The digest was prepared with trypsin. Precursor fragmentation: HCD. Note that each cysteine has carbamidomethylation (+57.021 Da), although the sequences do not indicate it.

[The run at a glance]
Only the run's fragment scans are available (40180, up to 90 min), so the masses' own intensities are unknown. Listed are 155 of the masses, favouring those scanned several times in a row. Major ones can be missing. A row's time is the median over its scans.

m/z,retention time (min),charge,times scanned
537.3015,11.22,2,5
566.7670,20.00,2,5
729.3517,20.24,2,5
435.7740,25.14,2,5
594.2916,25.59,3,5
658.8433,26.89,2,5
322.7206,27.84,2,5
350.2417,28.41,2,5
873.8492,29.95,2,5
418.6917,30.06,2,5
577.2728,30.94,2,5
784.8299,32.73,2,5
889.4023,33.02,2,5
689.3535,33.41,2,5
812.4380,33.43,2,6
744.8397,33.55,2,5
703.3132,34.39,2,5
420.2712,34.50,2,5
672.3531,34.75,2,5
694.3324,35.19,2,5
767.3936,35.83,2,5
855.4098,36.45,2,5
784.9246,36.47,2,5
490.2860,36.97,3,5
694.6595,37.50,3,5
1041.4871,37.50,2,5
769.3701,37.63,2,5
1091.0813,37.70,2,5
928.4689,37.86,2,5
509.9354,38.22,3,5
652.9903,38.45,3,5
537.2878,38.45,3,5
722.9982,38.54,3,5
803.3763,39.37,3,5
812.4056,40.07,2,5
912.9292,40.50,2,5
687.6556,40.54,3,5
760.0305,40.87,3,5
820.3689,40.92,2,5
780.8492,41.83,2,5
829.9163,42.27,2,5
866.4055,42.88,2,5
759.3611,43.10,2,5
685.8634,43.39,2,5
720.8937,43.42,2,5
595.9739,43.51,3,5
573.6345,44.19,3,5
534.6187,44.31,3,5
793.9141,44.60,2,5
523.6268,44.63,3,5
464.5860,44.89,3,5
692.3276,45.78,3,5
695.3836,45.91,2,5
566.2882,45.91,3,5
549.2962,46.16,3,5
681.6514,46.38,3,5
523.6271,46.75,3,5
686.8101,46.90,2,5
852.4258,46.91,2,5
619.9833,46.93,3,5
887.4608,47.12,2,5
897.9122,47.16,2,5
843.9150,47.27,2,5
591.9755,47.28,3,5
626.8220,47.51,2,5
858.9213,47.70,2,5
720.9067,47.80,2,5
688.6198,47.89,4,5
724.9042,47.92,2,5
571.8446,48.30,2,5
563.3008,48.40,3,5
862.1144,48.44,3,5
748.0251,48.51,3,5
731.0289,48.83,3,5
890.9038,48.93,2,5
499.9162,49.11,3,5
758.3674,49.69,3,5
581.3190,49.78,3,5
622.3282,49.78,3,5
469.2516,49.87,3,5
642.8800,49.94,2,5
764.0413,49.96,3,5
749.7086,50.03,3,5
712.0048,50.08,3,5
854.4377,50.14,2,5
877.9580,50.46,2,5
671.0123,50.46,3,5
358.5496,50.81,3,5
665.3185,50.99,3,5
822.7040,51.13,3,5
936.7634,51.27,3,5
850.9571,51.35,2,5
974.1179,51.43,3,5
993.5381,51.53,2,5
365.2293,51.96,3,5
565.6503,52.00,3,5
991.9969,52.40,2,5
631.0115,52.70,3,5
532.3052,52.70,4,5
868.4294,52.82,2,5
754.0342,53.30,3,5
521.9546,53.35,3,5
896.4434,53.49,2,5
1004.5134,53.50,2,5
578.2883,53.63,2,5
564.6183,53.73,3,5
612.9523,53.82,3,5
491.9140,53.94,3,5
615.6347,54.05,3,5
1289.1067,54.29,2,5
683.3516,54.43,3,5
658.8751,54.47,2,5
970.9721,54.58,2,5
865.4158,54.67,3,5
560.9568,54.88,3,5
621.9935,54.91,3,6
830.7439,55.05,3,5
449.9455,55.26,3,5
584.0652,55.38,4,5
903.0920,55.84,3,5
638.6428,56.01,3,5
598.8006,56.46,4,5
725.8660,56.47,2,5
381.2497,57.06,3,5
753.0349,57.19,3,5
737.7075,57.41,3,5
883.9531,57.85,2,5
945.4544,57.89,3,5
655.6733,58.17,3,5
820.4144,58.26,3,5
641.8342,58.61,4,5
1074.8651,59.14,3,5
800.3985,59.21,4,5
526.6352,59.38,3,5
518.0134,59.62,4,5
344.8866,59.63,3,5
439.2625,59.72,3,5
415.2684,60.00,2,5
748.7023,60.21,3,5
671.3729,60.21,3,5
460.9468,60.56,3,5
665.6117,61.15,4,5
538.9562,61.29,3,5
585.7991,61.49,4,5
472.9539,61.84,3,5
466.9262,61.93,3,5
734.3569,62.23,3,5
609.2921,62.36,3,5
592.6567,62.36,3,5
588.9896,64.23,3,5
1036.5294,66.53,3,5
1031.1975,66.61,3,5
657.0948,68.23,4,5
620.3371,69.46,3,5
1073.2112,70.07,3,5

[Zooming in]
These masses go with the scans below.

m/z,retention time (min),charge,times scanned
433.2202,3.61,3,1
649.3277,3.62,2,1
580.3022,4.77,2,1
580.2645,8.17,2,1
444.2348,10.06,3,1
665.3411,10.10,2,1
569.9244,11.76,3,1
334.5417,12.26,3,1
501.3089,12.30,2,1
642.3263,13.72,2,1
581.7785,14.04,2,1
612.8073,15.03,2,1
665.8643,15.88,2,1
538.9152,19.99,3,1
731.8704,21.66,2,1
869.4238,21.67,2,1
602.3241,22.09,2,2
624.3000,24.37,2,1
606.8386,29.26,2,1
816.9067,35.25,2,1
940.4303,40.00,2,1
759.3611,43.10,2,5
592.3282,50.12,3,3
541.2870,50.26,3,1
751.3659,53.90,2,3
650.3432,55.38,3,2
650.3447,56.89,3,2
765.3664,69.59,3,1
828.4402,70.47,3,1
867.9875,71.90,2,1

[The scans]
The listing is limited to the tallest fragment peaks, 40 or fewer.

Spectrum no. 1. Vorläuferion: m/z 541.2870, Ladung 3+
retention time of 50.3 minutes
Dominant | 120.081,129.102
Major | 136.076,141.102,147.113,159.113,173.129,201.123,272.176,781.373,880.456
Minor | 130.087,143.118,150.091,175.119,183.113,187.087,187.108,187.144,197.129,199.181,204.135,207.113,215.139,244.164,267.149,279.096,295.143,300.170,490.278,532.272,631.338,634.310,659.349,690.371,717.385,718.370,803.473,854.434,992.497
Sequence: SVLDSKDVFVVDNGK
Assignment confidence: fairly high, 90%
Could also be: none in contention
Fragment annotation:
immonium F	120.081
y1-18	129.102
y1-17	130.087
y1	147.113
a2	159.113
b2	187.108
y2	204.135
y5	532.272
y6	631.338
y13^2+	718.370
y9	992.497

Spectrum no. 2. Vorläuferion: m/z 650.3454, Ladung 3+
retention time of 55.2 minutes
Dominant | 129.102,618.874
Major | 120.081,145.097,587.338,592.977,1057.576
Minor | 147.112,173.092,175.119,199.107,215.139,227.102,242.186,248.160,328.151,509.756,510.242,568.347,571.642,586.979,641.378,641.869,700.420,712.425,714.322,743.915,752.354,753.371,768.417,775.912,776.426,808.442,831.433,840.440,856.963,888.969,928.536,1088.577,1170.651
Sequence: TAPETLKAIDKM(ox)IDMGAK
Assignment confidence: low, 45%
Could also be: TAPETLQAIDKM(ox)IVM(ox)GAK - very low, 15%
The evidence is split between these peptides.
Fragment annotation (best match):
y1-18	129.102
a2	145.097
y1	147.112
b2	173.092
y16^3+	592.977
y14-64^2+	743.915
y14^2+	775.912
y15-64^2+	808.442
y15-18^2+	831.433
y15^2+	840.440
y16-64^2+	856.963
y16^2+	888.969
Likely also present: KLEEVIPELTK [z=2] - b2 242.186, y2 248.160, y5 587.338, y6 700.420, b6 712.425, y8 928.536, y9 1057.576, y10 1170.651

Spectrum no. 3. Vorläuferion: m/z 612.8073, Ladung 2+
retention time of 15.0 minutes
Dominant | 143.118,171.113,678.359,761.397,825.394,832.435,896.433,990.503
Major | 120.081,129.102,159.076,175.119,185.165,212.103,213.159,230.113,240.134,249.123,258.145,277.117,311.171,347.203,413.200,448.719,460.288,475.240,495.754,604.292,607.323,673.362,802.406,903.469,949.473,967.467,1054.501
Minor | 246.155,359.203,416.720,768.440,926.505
Sequence: VASAAM(ox)AM(ox)LTAR
Assignment confidence: high, 99%
Could also be: none in contention
Fragment annotation:
a2	143.118
internal-AS	159.076
b2	171.113
y1	175.119
internal-ASA-18	212.103
internal-ASA	230.113
b3-18	240.134
y2	246.155
b3	258.145
b4-18	311.171
y3	347.203
y7^2+	413.200
y8-64^2+	416.720
y8^2+	448.719
y4	460.288
prec-17^2+	604.292
y5	607.323
y6	678.359
y7-64	761.397
y7	825.394
y8-64	832.435
y8	896.433
y9-64	903.469
y9	967.467
y10-64	990.503
y10	1054.501

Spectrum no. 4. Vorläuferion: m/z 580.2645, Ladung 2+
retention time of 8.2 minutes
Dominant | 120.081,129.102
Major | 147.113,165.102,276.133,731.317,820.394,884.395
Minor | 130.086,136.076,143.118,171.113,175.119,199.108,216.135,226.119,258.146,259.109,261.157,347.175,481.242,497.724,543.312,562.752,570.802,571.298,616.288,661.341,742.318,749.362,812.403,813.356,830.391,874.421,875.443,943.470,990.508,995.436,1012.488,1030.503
Sequence: FQAANM(ox)GYNK
Assignment confidence: high, 99%
Could also be: none in contention
Fragment annotation:
immonium F	120.081
y1-18	129.102
y1-17	130.086
immonium Y	136.076
y1	147.113
b2-17	259.109
y2	261.157
b2	276.133
b3	347.175
y4	481.242
y6	742.318
y7-64	749.362
y7	813.356
y8-64	820.394
y8	884.395
y9-17	995.436

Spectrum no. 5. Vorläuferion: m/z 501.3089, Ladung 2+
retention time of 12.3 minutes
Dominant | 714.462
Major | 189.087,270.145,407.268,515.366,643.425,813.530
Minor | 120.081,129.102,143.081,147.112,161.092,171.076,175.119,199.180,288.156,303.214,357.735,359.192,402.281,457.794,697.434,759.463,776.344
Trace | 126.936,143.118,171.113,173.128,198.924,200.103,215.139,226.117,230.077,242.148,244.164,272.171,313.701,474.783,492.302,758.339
Sequence: STVAQLVKR
Assignment confidence: high, 99%
Could also be: none in contention
Fragment annotation:
internal-VA-28	143.118
a2	161.092
b2-18	171.076
internal-VA	171.113
y1	175.119
b2	189.087
internal-AQ	200.103
internal-QL	242.148
b3-18	270.145
b3	288.156
y2	303.214
y5-17^2+	313.701
y6^2+	357.735
b4	359.192
y3	402.281
y7^2+	407.268
y8^2+	457.794
prec-18^2+	492.302
y4	515.366
y5	643.425
y6-17	697.434
y6	714.462
y7	813.530

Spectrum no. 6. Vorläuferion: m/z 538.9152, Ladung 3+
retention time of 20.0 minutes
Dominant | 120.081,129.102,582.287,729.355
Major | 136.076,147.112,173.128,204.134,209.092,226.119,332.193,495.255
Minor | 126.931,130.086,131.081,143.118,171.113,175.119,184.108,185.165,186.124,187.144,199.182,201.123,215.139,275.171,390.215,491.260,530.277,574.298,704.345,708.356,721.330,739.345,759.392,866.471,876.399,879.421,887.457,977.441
Sequence: NKFTM(ox)TM(ox)FSYGAGK
Assignment confidence: high, 99%
Could also be: none in contention
Fragment annotation:
immonium F	120.081
y1-18	129.102
y1-17	130.086
immonium Y	136.076
y1	147.112
y2-18	186.124
y2	204.134
b2-17	226.119
y3	275.171
y4	332.193
b3	390.215
b4	491.260
y5	495.255
b5-64	574.298
y6	582.287
b6-18	721.330
y7	729.355
b6	739.345
y8	876.399
y9	977.441

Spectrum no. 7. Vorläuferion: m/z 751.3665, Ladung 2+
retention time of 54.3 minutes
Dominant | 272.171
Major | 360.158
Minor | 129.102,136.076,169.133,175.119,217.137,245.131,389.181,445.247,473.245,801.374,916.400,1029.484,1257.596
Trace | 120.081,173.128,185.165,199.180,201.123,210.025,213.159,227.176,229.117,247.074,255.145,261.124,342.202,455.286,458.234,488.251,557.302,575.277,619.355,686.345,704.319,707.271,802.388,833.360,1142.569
Sequence: IMDLLDDEVADPR
Assignment confidence: high, 99%
Could also be: none in contention
Fragment annotation:
y1	175.119
internal-LL-28	199.180
internal-DL-28	201.123
a2	217.137
internal-LL	227.176
internal-DL	229.117
b2	245.131
internal-MD	247.074
y2-17	255.145
y2	272.171
internal-DLL	342.202
b3	360.158
a4	445.247
y4	458.234
b4	473.245
y5	557.302
y6	686.345
y7	801.374
y8	916.400
y9	1029.484
y10	1142.569
y11	1257.596

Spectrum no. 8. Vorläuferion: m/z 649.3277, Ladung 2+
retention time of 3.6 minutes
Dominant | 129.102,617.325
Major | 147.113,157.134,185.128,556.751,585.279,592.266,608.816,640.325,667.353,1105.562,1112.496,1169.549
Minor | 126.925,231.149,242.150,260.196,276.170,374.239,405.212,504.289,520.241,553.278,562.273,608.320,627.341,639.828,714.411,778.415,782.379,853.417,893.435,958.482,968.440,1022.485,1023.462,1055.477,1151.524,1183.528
Sequence: KFEDM(ox)KENLK
Assignment confidence: high, 99%
Could also be: none in contention
Fragment annotation:
y1-18	129.102
y1	147.113
y2	260.196
b2	276.170
y3	374.239
b3	405.212
b4	520.241
y9-64^2+	553.278
y9^2+	585.279
prec-64^2+	617.325
prec-18^2+	640.325
y6-64	714.411
y6	778.415
y7	893.435
y8-64	958.482
y8	1022.485
b9	1151.524
y9	1169.549
Likely also present: LAGSDADYSNRK [z=2] - b2 185.128, b3 242.150, y4 504.289, y5 667.353, y6 782.379, y7 853.417, y8 968.440, y9 1055.477, y10 1112.496, y11 1183.528

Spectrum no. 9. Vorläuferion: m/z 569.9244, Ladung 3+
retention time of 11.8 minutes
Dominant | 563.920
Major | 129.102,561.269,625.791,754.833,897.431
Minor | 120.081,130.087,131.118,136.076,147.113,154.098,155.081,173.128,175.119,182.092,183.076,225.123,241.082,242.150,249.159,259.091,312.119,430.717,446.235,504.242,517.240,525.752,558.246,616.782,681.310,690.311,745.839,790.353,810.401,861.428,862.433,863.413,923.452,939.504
Sequence: QAEEEAW(kyn)REEEAAR
Assignment confidence: fairly high, 90%
Could also be: none in contention
Fragment annotation:
y1	175.119
b2-18	182.092
b2-17	183.076
internal-EE-18	241.082
internal-EE	259.091
b3-17	312.119
y7^2+	430.717
y4	446.235
y8-17^2+	517.240
y8^2+	525.752
y5-17	558.246
y9^2+	561.269
prec-18^3+	563.920
y10-18^2+	616.782
y10^2+	625.791
y11-18^2+	681.310
y11^2+	690.311
y12^2+	754.833
y13^2+	790.353

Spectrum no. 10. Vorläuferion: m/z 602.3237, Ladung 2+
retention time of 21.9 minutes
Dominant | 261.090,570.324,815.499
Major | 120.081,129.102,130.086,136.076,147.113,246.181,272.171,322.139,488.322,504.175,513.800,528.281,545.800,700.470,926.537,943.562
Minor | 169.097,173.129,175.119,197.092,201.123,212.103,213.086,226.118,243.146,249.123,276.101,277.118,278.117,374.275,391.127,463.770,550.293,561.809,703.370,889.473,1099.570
Sequence: (ac)-AM(ox)QDVINKVK
Assignment confidence: high, 99%
Could also be: none in contention
Fragment annotation:
y1-18	129.102
y1-17	130.086
y1	147.113
b2-64	197.092
internal-NK	243.146
y2	246.181
b2	261.090
internal-M(ox)Q	276.101
y3	374.275
internal-M(ox)QD	391.127
y8-17^2+	463.770
y4	488.322
b4	504.175
y9-64^2+	513.800
y9^2+	545.800
prec-64^2+	570.324
y6	700.470
y7	815.499
y8-17	926.537
y8	943.562

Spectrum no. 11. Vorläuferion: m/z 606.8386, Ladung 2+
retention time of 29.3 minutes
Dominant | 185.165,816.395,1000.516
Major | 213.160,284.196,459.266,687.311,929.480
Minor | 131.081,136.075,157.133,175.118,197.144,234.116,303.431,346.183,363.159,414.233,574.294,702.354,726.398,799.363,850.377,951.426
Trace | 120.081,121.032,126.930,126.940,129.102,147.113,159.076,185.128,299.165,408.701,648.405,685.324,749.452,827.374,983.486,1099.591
Sequence: LVALNQDLGNR
Assignment confidence: high, 99%
Could also be: none in contention
Fragment annotation:
internal-AL-28	157.133
y1	175.118
internal-AL	185.128
a2	185.165
b2	213.160
b3	284.196
y3	346.183
y7^2+	408.701
y4	459.266
y5	574.294
y6-17	685.324
y6	702.354
y7-17	799.363
y7	816.395
y8	929.480
y9-17	983.486
y9	1000.516
y10	1099.591

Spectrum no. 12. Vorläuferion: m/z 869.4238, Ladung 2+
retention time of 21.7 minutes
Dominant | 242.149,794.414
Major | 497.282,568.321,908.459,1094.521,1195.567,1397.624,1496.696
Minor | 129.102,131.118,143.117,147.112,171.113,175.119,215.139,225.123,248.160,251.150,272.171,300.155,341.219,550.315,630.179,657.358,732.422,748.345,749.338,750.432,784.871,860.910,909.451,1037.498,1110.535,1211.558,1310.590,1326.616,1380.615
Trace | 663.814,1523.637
Sequence: IQVSDTGENPEAPQPR
Assignment confidence: high, 99%
Could also be: none in contention
Fragment annotation:
y1	175.119
b2-17	225.123
b2	242.149
y2	272.171
b3	341.219
y4	497.282
y5	568.321
y7	794.414
prec-17^2+	860.910
y8	908.459
y9	1037.498
y10	1094.521
y11	1195.567
y12	1310.590
y13	1397.624
y14	1496.696

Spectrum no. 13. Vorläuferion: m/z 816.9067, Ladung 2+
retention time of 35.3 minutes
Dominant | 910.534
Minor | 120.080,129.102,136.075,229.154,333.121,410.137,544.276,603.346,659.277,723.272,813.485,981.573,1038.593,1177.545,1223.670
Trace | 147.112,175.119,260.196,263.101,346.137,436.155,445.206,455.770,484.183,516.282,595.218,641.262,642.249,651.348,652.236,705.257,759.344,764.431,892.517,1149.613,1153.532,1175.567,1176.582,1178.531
Sequence: DFM(ox)GQGAPPISQQLK
Assignment confidence: high, 99%
Could also be: none in contention
Fragment annotation:
immonium F	120.080
y1-18	129.102
y1	147.112
y2	260.196
b2	263.101
internal-M(ox)GQ	333.121
b3-64	346.137
b3	410.137
y8^2+	455.770
b5	595.218
y5	603.346
internal-PPISQQ	651.348
b6	652.236
b7-64	659.277
b7-18	705.257
b7	723.272
y7	813.485
y8-18	892.517
y8	910.534
y9	981.573
y10	1038.593
y11-17	1149.613
y12	1223.670

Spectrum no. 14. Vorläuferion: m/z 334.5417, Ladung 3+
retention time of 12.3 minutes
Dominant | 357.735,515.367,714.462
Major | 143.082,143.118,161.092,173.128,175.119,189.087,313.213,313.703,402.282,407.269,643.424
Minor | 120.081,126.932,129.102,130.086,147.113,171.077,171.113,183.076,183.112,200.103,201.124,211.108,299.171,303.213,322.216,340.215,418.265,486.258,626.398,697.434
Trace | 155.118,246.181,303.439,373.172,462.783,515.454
The same neutral mass as scan 5, at another charge and at about the same time. Shared peaks include scan 5's y1, y2, y3, y4, y5, y6, y6^2+ and y7^2+.
Sequence: STVAQLVKR
Assignment confidence: high, 99%
Could also be: none in contention
Fragment annotation:
internal-VA-28	143.118
a2	161.092
b2-18	171.077
internal-VA	171.113
internal-TV-28	173.128
y1	175.119
internal-TV-18	183.112
b2	189.087
internal-AQ	200.103
internal-TV	201.124
internal-VAQ	299.171
y2	303.213
y5-17^2+	313.703
y5^2+	322.216
y6^2+	357.735
y3	402.282
y7^2+	407.269
y4	515.367
y5-17	626.398
y5	643.424
y6-17	697.434
y6	714.462

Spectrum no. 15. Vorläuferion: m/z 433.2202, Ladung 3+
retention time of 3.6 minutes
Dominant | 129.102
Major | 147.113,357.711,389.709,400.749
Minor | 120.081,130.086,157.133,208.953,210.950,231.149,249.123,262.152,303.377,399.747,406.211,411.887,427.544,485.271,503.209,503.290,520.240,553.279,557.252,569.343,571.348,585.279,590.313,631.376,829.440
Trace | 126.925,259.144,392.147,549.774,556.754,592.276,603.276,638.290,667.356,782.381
Same neutral mass as scan 8, at another charge and at about the same time. The peaks in common include that scan's b4, y1 and y9^2+.
Sequence: KFEDM(ox)KENLK
Assignment confidence: high, 99%
Could also be: none in contention
Fragment annotation:
immonium F	120.081
y1-18	129.102
y1-17	130.086
y1	147.113
b2-17	259.144
y6-64^2+	357.711
y6^2+	389.709
internal-FED	392.147
prec-64^3+	411.887
prec-17^3+	427.544
y4-18	485.271
b4-17	503.209
b4	520.240
y9-64^2+	553.279
y9^2+	585.279
b5-64	603.276
y5	631.376
y7-64	829.440

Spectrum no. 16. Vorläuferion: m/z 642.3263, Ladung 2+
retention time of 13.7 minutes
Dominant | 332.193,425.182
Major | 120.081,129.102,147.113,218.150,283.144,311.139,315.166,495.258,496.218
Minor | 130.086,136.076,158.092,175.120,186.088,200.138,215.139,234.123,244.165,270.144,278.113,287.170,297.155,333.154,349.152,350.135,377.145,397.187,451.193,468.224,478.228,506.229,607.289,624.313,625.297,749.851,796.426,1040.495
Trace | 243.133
Sequence: LEDENADLHVK via the M+1 peak
Assignment confidence: very low, 30%
Could also be: GGRGRPSGAEDPK - very low, 10%
The evidence is split between these peptides.
Fragment annotation (best match):
y1-18	129.102
y1-17	130.086
y1	147.113
a2	215.139
b2	243.133
y7	796.426
y9	1040.495

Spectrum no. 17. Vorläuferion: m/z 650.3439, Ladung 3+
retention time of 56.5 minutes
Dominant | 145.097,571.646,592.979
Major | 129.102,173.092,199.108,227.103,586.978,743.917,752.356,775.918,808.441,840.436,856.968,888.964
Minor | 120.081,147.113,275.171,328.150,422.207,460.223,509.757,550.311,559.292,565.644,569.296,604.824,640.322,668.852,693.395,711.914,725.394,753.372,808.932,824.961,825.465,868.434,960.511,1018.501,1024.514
Sequence: TAPETLQAIDKM(ox)IVM(ox)GAK
Assignment confidence: high, 99%
Could also be: none in contention
Fragment annotation:
y1-18	129.102
a2	145.097
y1	147.113
b2	173.092
y3	275.171
internal-PET	328.150
y4	422.207
internal-PETLQ	569.296
y16^3+	592.979
y11^2+	604.824
y12^2+	668.852
y13-64^2+	693.395
y13^2+	725.394
y14-64^2+	743.917
y14^2+	775.918
y15-64^2+	808.441
y15^2+	840.436
y16-64^2+	856.968
y16^2+	888.964
y9	1024.514

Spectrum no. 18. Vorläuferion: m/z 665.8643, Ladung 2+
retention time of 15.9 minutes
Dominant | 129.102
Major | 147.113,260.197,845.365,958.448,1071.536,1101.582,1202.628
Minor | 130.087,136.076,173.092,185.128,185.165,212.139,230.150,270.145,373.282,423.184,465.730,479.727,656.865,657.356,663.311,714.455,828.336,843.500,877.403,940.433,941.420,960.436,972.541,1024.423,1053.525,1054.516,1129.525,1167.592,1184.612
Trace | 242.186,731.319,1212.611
Sequence: KTEEENNLLIK
Assignment confidence: high, 99%
Could also be: none in contention
Fragment annotation:
y1-18	129.102
y1-17	130.087
y1	147.113
b2-18	212.139
b2	230.150
y2-18	242.186
y2	260.197
y3	373.282
b7^2+	423.184
b8^2+	479.727
prec-18^2+	656.865
prec-17^2+	657.356
y6	714.455
b6	731.319
b7-17	828.336
y7	843.500
b7	845.365
b8-18	940.433
b8-17	941.420
b8	958.448
y8	972.541
b9-18	1053.525
b9-17	1054.516
b9	1071.536
y9	1101.582
b10-17	1167.592
b10	1184.612
y10	1202.628

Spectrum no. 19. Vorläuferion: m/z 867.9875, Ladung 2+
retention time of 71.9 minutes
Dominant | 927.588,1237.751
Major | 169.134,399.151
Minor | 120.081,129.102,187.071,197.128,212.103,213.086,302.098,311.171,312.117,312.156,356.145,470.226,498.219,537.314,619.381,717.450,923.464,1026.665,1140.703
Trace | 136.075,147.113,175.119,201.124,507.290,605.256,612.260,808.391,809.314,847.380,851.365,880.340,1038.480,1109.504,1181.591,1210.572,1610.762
Sequence: DADPVPNVPLSGLSILK
Assignment confidence: high, 99%
Could also be: none in contention
Fragment annotation:
y1-18	129.102
y1	147.113
internal-PV-28	169.134
b2	187.071
internal-PV	197.128
internal-LS	201.124
internal-PN	212.103
internal-DP	213.086
b3	302.098
internal-VPN	311.171
internal-DPV	312.156
b4	399.151
a5	470.226
b5	498.219
internal-PVPNV	507.290
y12^2+	619.381
y7	717.450
b8	808.391
y9	927.588
y10	1026.665
y11	1140.703
y12	1237.751

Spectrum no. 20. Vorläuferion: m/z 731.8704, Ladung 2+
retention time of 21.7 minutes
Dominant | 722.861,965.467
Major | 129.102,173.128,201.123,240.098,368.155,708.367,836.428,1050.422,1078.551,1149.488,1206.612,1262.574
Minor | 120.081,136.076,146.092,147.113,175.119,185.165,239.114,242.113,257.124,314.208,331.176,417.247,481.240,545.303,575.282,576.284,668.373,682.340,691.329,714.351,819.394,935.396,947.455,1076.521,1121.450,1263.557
Sequence: QQQIEQYQLER
Assignment confidence: high, 99%
Could also be: none in contention
Fragment annotation:
immonium Y	136.076
y1	175.119
b2-18	239.114
b2-17	240.098
b2	257.124
b3-17	368.155
y3	417.247
b4-17	481.240
y4	545.303
y5	708.367
prec-18^2+	722.861
y6-17	819.394
y6	836.428
y7-18	947.455
y7	965.467
y8	1078.551
y9	1206.612

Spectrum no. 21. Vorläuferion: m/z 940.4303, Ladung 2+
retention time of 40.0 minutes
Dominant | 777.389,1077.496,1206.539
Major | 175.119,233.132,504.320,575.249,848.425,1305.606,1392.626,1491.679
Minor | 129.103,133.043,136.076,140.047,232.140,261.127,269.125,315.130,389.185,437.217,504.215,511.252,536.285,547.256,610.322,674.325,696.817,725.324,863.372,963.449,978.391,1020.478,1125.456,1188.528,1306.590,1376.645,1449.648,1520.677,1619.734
Sequence: M(ox)LQDAVEGGDAPGSVFDR
Assignment confidence: high, 99%
Could also be: none in contention
Fragment annotation:
y1	175.119
a2	233.132
b2	261.127
internal-QDA	315.130
b3	389.185
y3	437.217
b4	504.215
b5-64	511.252
y4	536.285
a5	547.256
b5	575.249
b6-64	610.322
b6	674.325
y7	777.389
y8	848.425
y9	963.449
y10	1020.478
y11	1077.496
y12-18	1188.528
y12	1206.539
y13	1305.606
y14	1376.645
y15	1491.679
y16	1619.734

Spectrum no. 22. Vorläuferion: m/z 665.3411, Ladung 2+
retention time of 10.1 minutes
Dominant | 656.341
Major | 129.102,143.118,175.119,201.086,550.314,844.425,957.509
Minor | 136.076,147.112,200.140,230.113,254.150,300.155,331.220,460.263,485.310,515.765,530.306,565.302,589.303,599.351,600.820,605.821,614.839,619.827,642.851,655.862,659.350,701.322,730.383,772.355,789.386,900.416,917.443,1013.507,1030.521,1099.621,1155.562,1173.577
Sequence: EAVLQAEEERR
Assignment confidence: high, 99%
Could also be: none in contention
Fragment annotation:
y1	175.119
b2	201.086
b3	300.155
y2	331.220
y3	460.263
y8^2+	515.765
y9^2+	565.302
y4	589.303
y10^2+	600.820
prec-18^2+	656.341
y5-17	701.322
y6-17	772.355
y6	789.386
y7-17	900.416
y7	917.443
y8-17	1013.507
y8	1030.521
b10	1155.562

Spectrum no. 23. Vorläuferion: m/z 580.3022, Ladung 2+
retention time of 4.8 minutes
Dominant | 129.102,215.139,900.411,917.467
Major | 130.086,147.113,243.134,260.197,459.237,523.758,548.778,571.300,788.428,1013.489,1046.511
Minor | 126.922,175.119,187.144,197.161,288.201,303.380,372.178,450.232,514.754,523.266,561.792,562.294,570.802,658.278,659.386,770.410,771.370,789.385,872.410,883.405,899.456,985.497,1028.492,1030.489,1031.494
Sequence: LEEENRELK
Assignment confidence: high, 99%
Could also be: none in contention
Fragment annotation:
y1-18	129.102
y1-17	130.086
y1	147.113
a2	215.139
b2	243.134
y2	260.197
b3	372.178
y7-18^2+	450.232
y7^2+	459.237
y8-18^2+	514.754
y8^2+	523.758
prec-18^2+	571.300
y5	659.386
y6-18	770.410
b6	771.370
y6	788.428
a7	872.410
y7-18	899.456
b7	900.411
y7	917.467
a8	985.497
b8	1013.489
y8-18	1028.492
y8	1046.511

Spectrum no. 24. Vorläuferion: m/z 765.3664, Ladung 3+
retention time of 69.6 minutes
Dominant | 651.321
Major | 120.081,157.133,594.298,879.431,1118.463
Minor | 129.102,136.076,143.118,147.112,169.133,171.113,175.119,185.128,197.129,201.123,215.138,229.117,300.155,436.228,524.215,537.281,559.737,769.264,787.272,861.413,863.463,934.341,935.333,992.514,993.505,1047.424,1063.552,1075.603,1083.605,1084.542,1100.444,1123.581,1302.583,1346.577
Sequence: AIPDGSEEGDFLALDLGGTNFR
Assignment confidence: fairly high, 90%
Could also be: none in contention
Fragment annotation:
immonium F	120.081
internal-LG-28	143.118
a2	157.133
internal-LG	171.113
y1	175.119
b2	185.128
internal-LD-28	201.123
internal-LD	229.117
internal-ALD	300.155
y3	436.228
y4	537.281
y5	594.298
y6	651.321
y8-18	861.413
y8	879.431
y9	992.514
y10	1063.552
b11-18	1100.444
b11	1118.463
b13	1302.583

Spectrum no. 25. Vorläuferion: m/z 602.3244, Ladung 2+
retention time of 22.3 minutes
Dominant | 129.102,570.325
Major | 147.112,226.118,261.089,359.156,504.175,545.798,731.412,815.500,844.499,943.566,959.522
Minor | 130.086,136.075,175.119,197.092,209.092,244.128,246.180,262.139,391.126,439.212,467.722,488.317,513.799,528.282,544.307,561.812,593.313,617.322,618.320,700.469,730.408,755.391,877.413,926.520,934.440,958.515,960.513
The same precursor as scan 10 and at about the same time. The peaks in common include that scan's b2, b4, y1, y2, y4, y6, y7 and y9^2+.
Sequence: (ac)-AM(ox)QDVINKVK
Assignment confidence: high, 99%
Could also be: none in contention
Fragment annotation:
y1-18	129.102
y1-17	130.086
y1	147.112
b2-64	197.092
y2	246.180
b2	261.089
internal-M(ox)QD	391.126
y4	488.317
b4	504.175
y9-64^2+	513.799
y9^2+	545.798
prec-64^2+	570.325
prec-18^2+	593.313
y6	700.469
y7	815.500
y8-17	926.520

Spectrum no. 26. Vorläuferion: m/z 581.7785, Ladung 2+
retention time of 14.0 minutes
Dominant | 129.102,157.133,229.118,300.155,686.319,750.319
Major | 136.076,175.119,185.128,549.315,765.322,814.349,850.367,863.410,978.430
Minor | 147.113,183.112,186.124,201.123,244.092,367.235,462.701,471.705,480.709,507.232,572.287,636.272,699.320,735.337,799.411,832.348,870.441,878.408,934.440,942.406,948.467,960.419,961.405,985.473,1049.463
Sequence: LDAINENM(ox)AR
Assignment confidence: high, 99%
Could also be: none in contention
Fragment annotation:
y1	175.119
a2	201.123
b2	229.118
b3	300.155
y4	507.232
y5	636.272
y6-64	686.319
y6	750.319
y7	863.410
y8-64	870.441
y8	934.440
y9-64	985.473
y9	1049.463

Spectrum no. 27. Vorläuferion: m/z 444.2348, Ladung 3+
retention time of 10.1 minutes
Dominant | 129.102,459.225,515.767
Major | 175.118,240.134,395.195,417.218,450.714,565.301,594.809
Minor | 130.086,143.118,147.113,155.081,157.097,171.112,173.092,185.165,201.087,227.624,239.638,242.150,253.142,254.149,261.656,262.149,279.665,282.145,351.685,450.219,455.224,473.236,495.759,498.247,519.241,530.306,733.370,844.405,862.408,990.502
Sequence: EAVLQAEEERR via the M+1 peak
Assignment confidence: fairly high, 90%
Could also be: none in contention
Fragment annotation:
internal-AV-28	143.118
internal-AV	171.112
a2	173.092
y1	175.118
b2	201.087
internal-LQ	242.150
b3-18	282.145
y6^2+	395.195
y7-18^2+	450.219
y7-17^2+	450.714
y7^2+	459.225
y8^2+	515.767
y9^2+	565.301

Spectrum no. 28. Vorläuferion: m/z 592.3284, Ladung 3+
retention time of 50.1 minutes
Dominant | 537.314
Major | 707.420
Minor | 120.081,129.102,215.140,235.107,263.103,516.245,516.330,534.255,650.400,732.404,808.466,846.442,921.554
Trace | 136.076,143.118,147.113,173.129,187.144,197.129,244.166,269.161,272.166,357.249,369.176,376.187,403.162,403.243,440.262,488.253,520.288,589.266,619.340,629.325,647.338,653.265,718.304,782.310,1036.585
Sequence: unassigned

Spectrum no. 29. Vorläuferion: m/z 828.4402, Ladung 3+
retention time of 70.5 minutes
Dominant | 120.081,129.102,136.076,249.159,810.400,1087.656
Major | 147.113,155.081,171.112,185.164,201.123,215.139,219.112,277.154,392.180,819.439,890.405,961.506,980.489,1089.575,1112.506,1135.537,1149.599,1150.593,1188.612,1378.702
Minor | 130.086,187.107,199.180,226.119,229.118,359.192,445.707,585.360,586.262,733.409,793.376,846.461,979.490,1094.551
Sequence: IGEDPQGIPNNLM(ox)PYILQVAVGK via the M+1 peak
Assignment confidence: low, 60%
Could also be: none in contention
Fragment annotation:
y1-18	129.102
y1-17	130.086
immonium Y	136.076
y1	147.113
b2	171.112
y2-17	187.107
internal-PNNLM(ox)	586.262
b8-17	793.376
b8	810.400
y10	1087.656
b11	1135.537

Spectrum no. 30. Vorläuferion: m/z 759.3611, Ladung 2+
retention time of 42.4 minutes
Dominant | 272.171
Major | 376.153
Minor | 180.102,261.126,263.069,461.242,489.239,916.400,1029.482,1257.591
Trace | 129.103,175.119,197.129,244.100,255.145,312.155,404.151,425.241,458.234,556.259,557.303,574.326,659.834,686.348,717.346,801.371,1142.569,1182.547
Compared with scan 7, the neutral mass is about 15.99 Da heavier. Recurring here: scan 7's y4, y5, y6, y7, y8, y9, y10 and y11. Shifted by that mass: that scan's b2 to 261.126, b3 to 376.153, b4 to 489.239.
Sequence: IM(ox)DLLDDEVADPR
Assignment confidence: high, 99%
Could also be: none in contention
Fragment annotation:
y1	175.119
b2-64	197.129
y2-17	255.145
b2	261.126
internal-M(ox)D	263.069
y2	272.171
b3-64	312.155
b3	376.153
b4-64	425.241
y4	458.234
a4	461.242
b4	489.239
y5	557.303
y6	686.348
b6	717.346
y7	801.371
y8	916.400
y9	1029.482
y10	1142.569
b11-64	1182.547
y11	1257.591

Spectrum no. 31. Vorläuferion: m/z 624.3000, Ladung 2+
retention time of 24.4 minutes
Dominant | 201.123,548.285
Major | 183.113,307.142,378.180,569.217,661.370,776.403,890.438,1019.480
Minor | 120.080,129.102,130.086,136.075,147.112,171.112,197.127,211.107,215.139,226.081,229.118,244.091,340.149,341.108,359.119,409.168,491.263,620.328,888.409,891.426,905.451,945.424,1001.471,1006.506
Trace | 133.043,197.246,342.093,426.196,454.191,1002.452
Sequence: EVENDIGLACK
Assignment confidence: high, 99%
Could also be: none in contention
Fragment annotation:
y1-18	129.102
y1-17	130.086
immonium C(cam)	133.043
y1	147.112
internal-IG	171.112
a2	201.123
b2-18	211.107
internal-EN-18	226.081
b2	229.118
internal-EN	244.091
y2	307.142
b3-18	340.149
internal-END-18	341.108
internal-END	359.119
y3	378.180
b4-18	454.191
y4	491.263
y5	548.285
b5-18	569.217
y6	661.370
y8	890.438
y9-18	1001.471
y9-17	1002.452
y9	1019.480

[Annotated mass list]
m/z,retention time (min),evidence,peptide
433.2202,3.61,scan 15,KFEDM(ox)KENLK
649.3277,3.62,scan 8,KFEDM(ox)KENLK
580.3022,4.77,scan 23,LEEENRELK
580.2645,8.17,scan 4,FQAANM(ox)GYNK
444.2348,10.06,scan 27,EAVLQAEEERR via the M+1 peak
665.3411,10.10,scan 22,EAVLQAEEERR
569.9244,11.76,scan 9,QAEEEAW(kyn)REEEAAR
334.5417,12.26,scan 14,STVAQLVKR
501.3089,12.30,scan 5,STVAQLVKR
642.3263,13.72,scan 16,LEDENADLHVK via the M+1 peak (only a guess)
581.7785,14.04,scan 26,LDAINENM(ox)AR
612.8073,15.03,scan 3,VASAAM(ox)AM(ox)LTAR
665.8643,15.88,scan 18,KTEEENNLLIK
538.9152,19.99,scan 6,NKFTM(ox)TM(ox)FSYGAGK
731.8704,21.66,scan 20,QQQIEQYQLER
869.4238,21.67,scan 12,IQVSDTGENPEAPQPR
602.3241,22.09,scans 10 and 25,(ac)-AM(ox)QDVINKVK
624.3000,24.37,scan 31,EVENDIGLACK
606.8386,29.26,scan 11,LVALNQDLGNR
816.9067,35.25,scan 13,DFM(ox)GQGAPPISQQLK
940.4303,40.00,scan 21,M(ox)LQDAVEGGDAPGSVFDR
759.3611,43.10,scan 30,IM(ox)DLLDDEVADPR
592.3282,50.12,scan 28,unassigned
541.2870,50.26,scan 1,SVLDSKDVFVVDNGK
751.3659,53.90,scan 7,IMDLLDDEVADPR
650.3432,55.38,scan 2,TAPETLKAIDKM(ox)IDMGAK (only a guess)
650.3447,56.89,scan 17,TAPETLQAIDKM(ox)IVM(ox)GAK
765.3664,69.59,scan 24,AIPDGSEEGDFLALDLGGTNFR
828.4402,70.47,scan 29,IGEDPQGIPNNLM(ox)PYILQVAVGK via the M+1 peak (uncertain)
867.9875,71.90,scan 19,DADPVPNVPLSGLSILK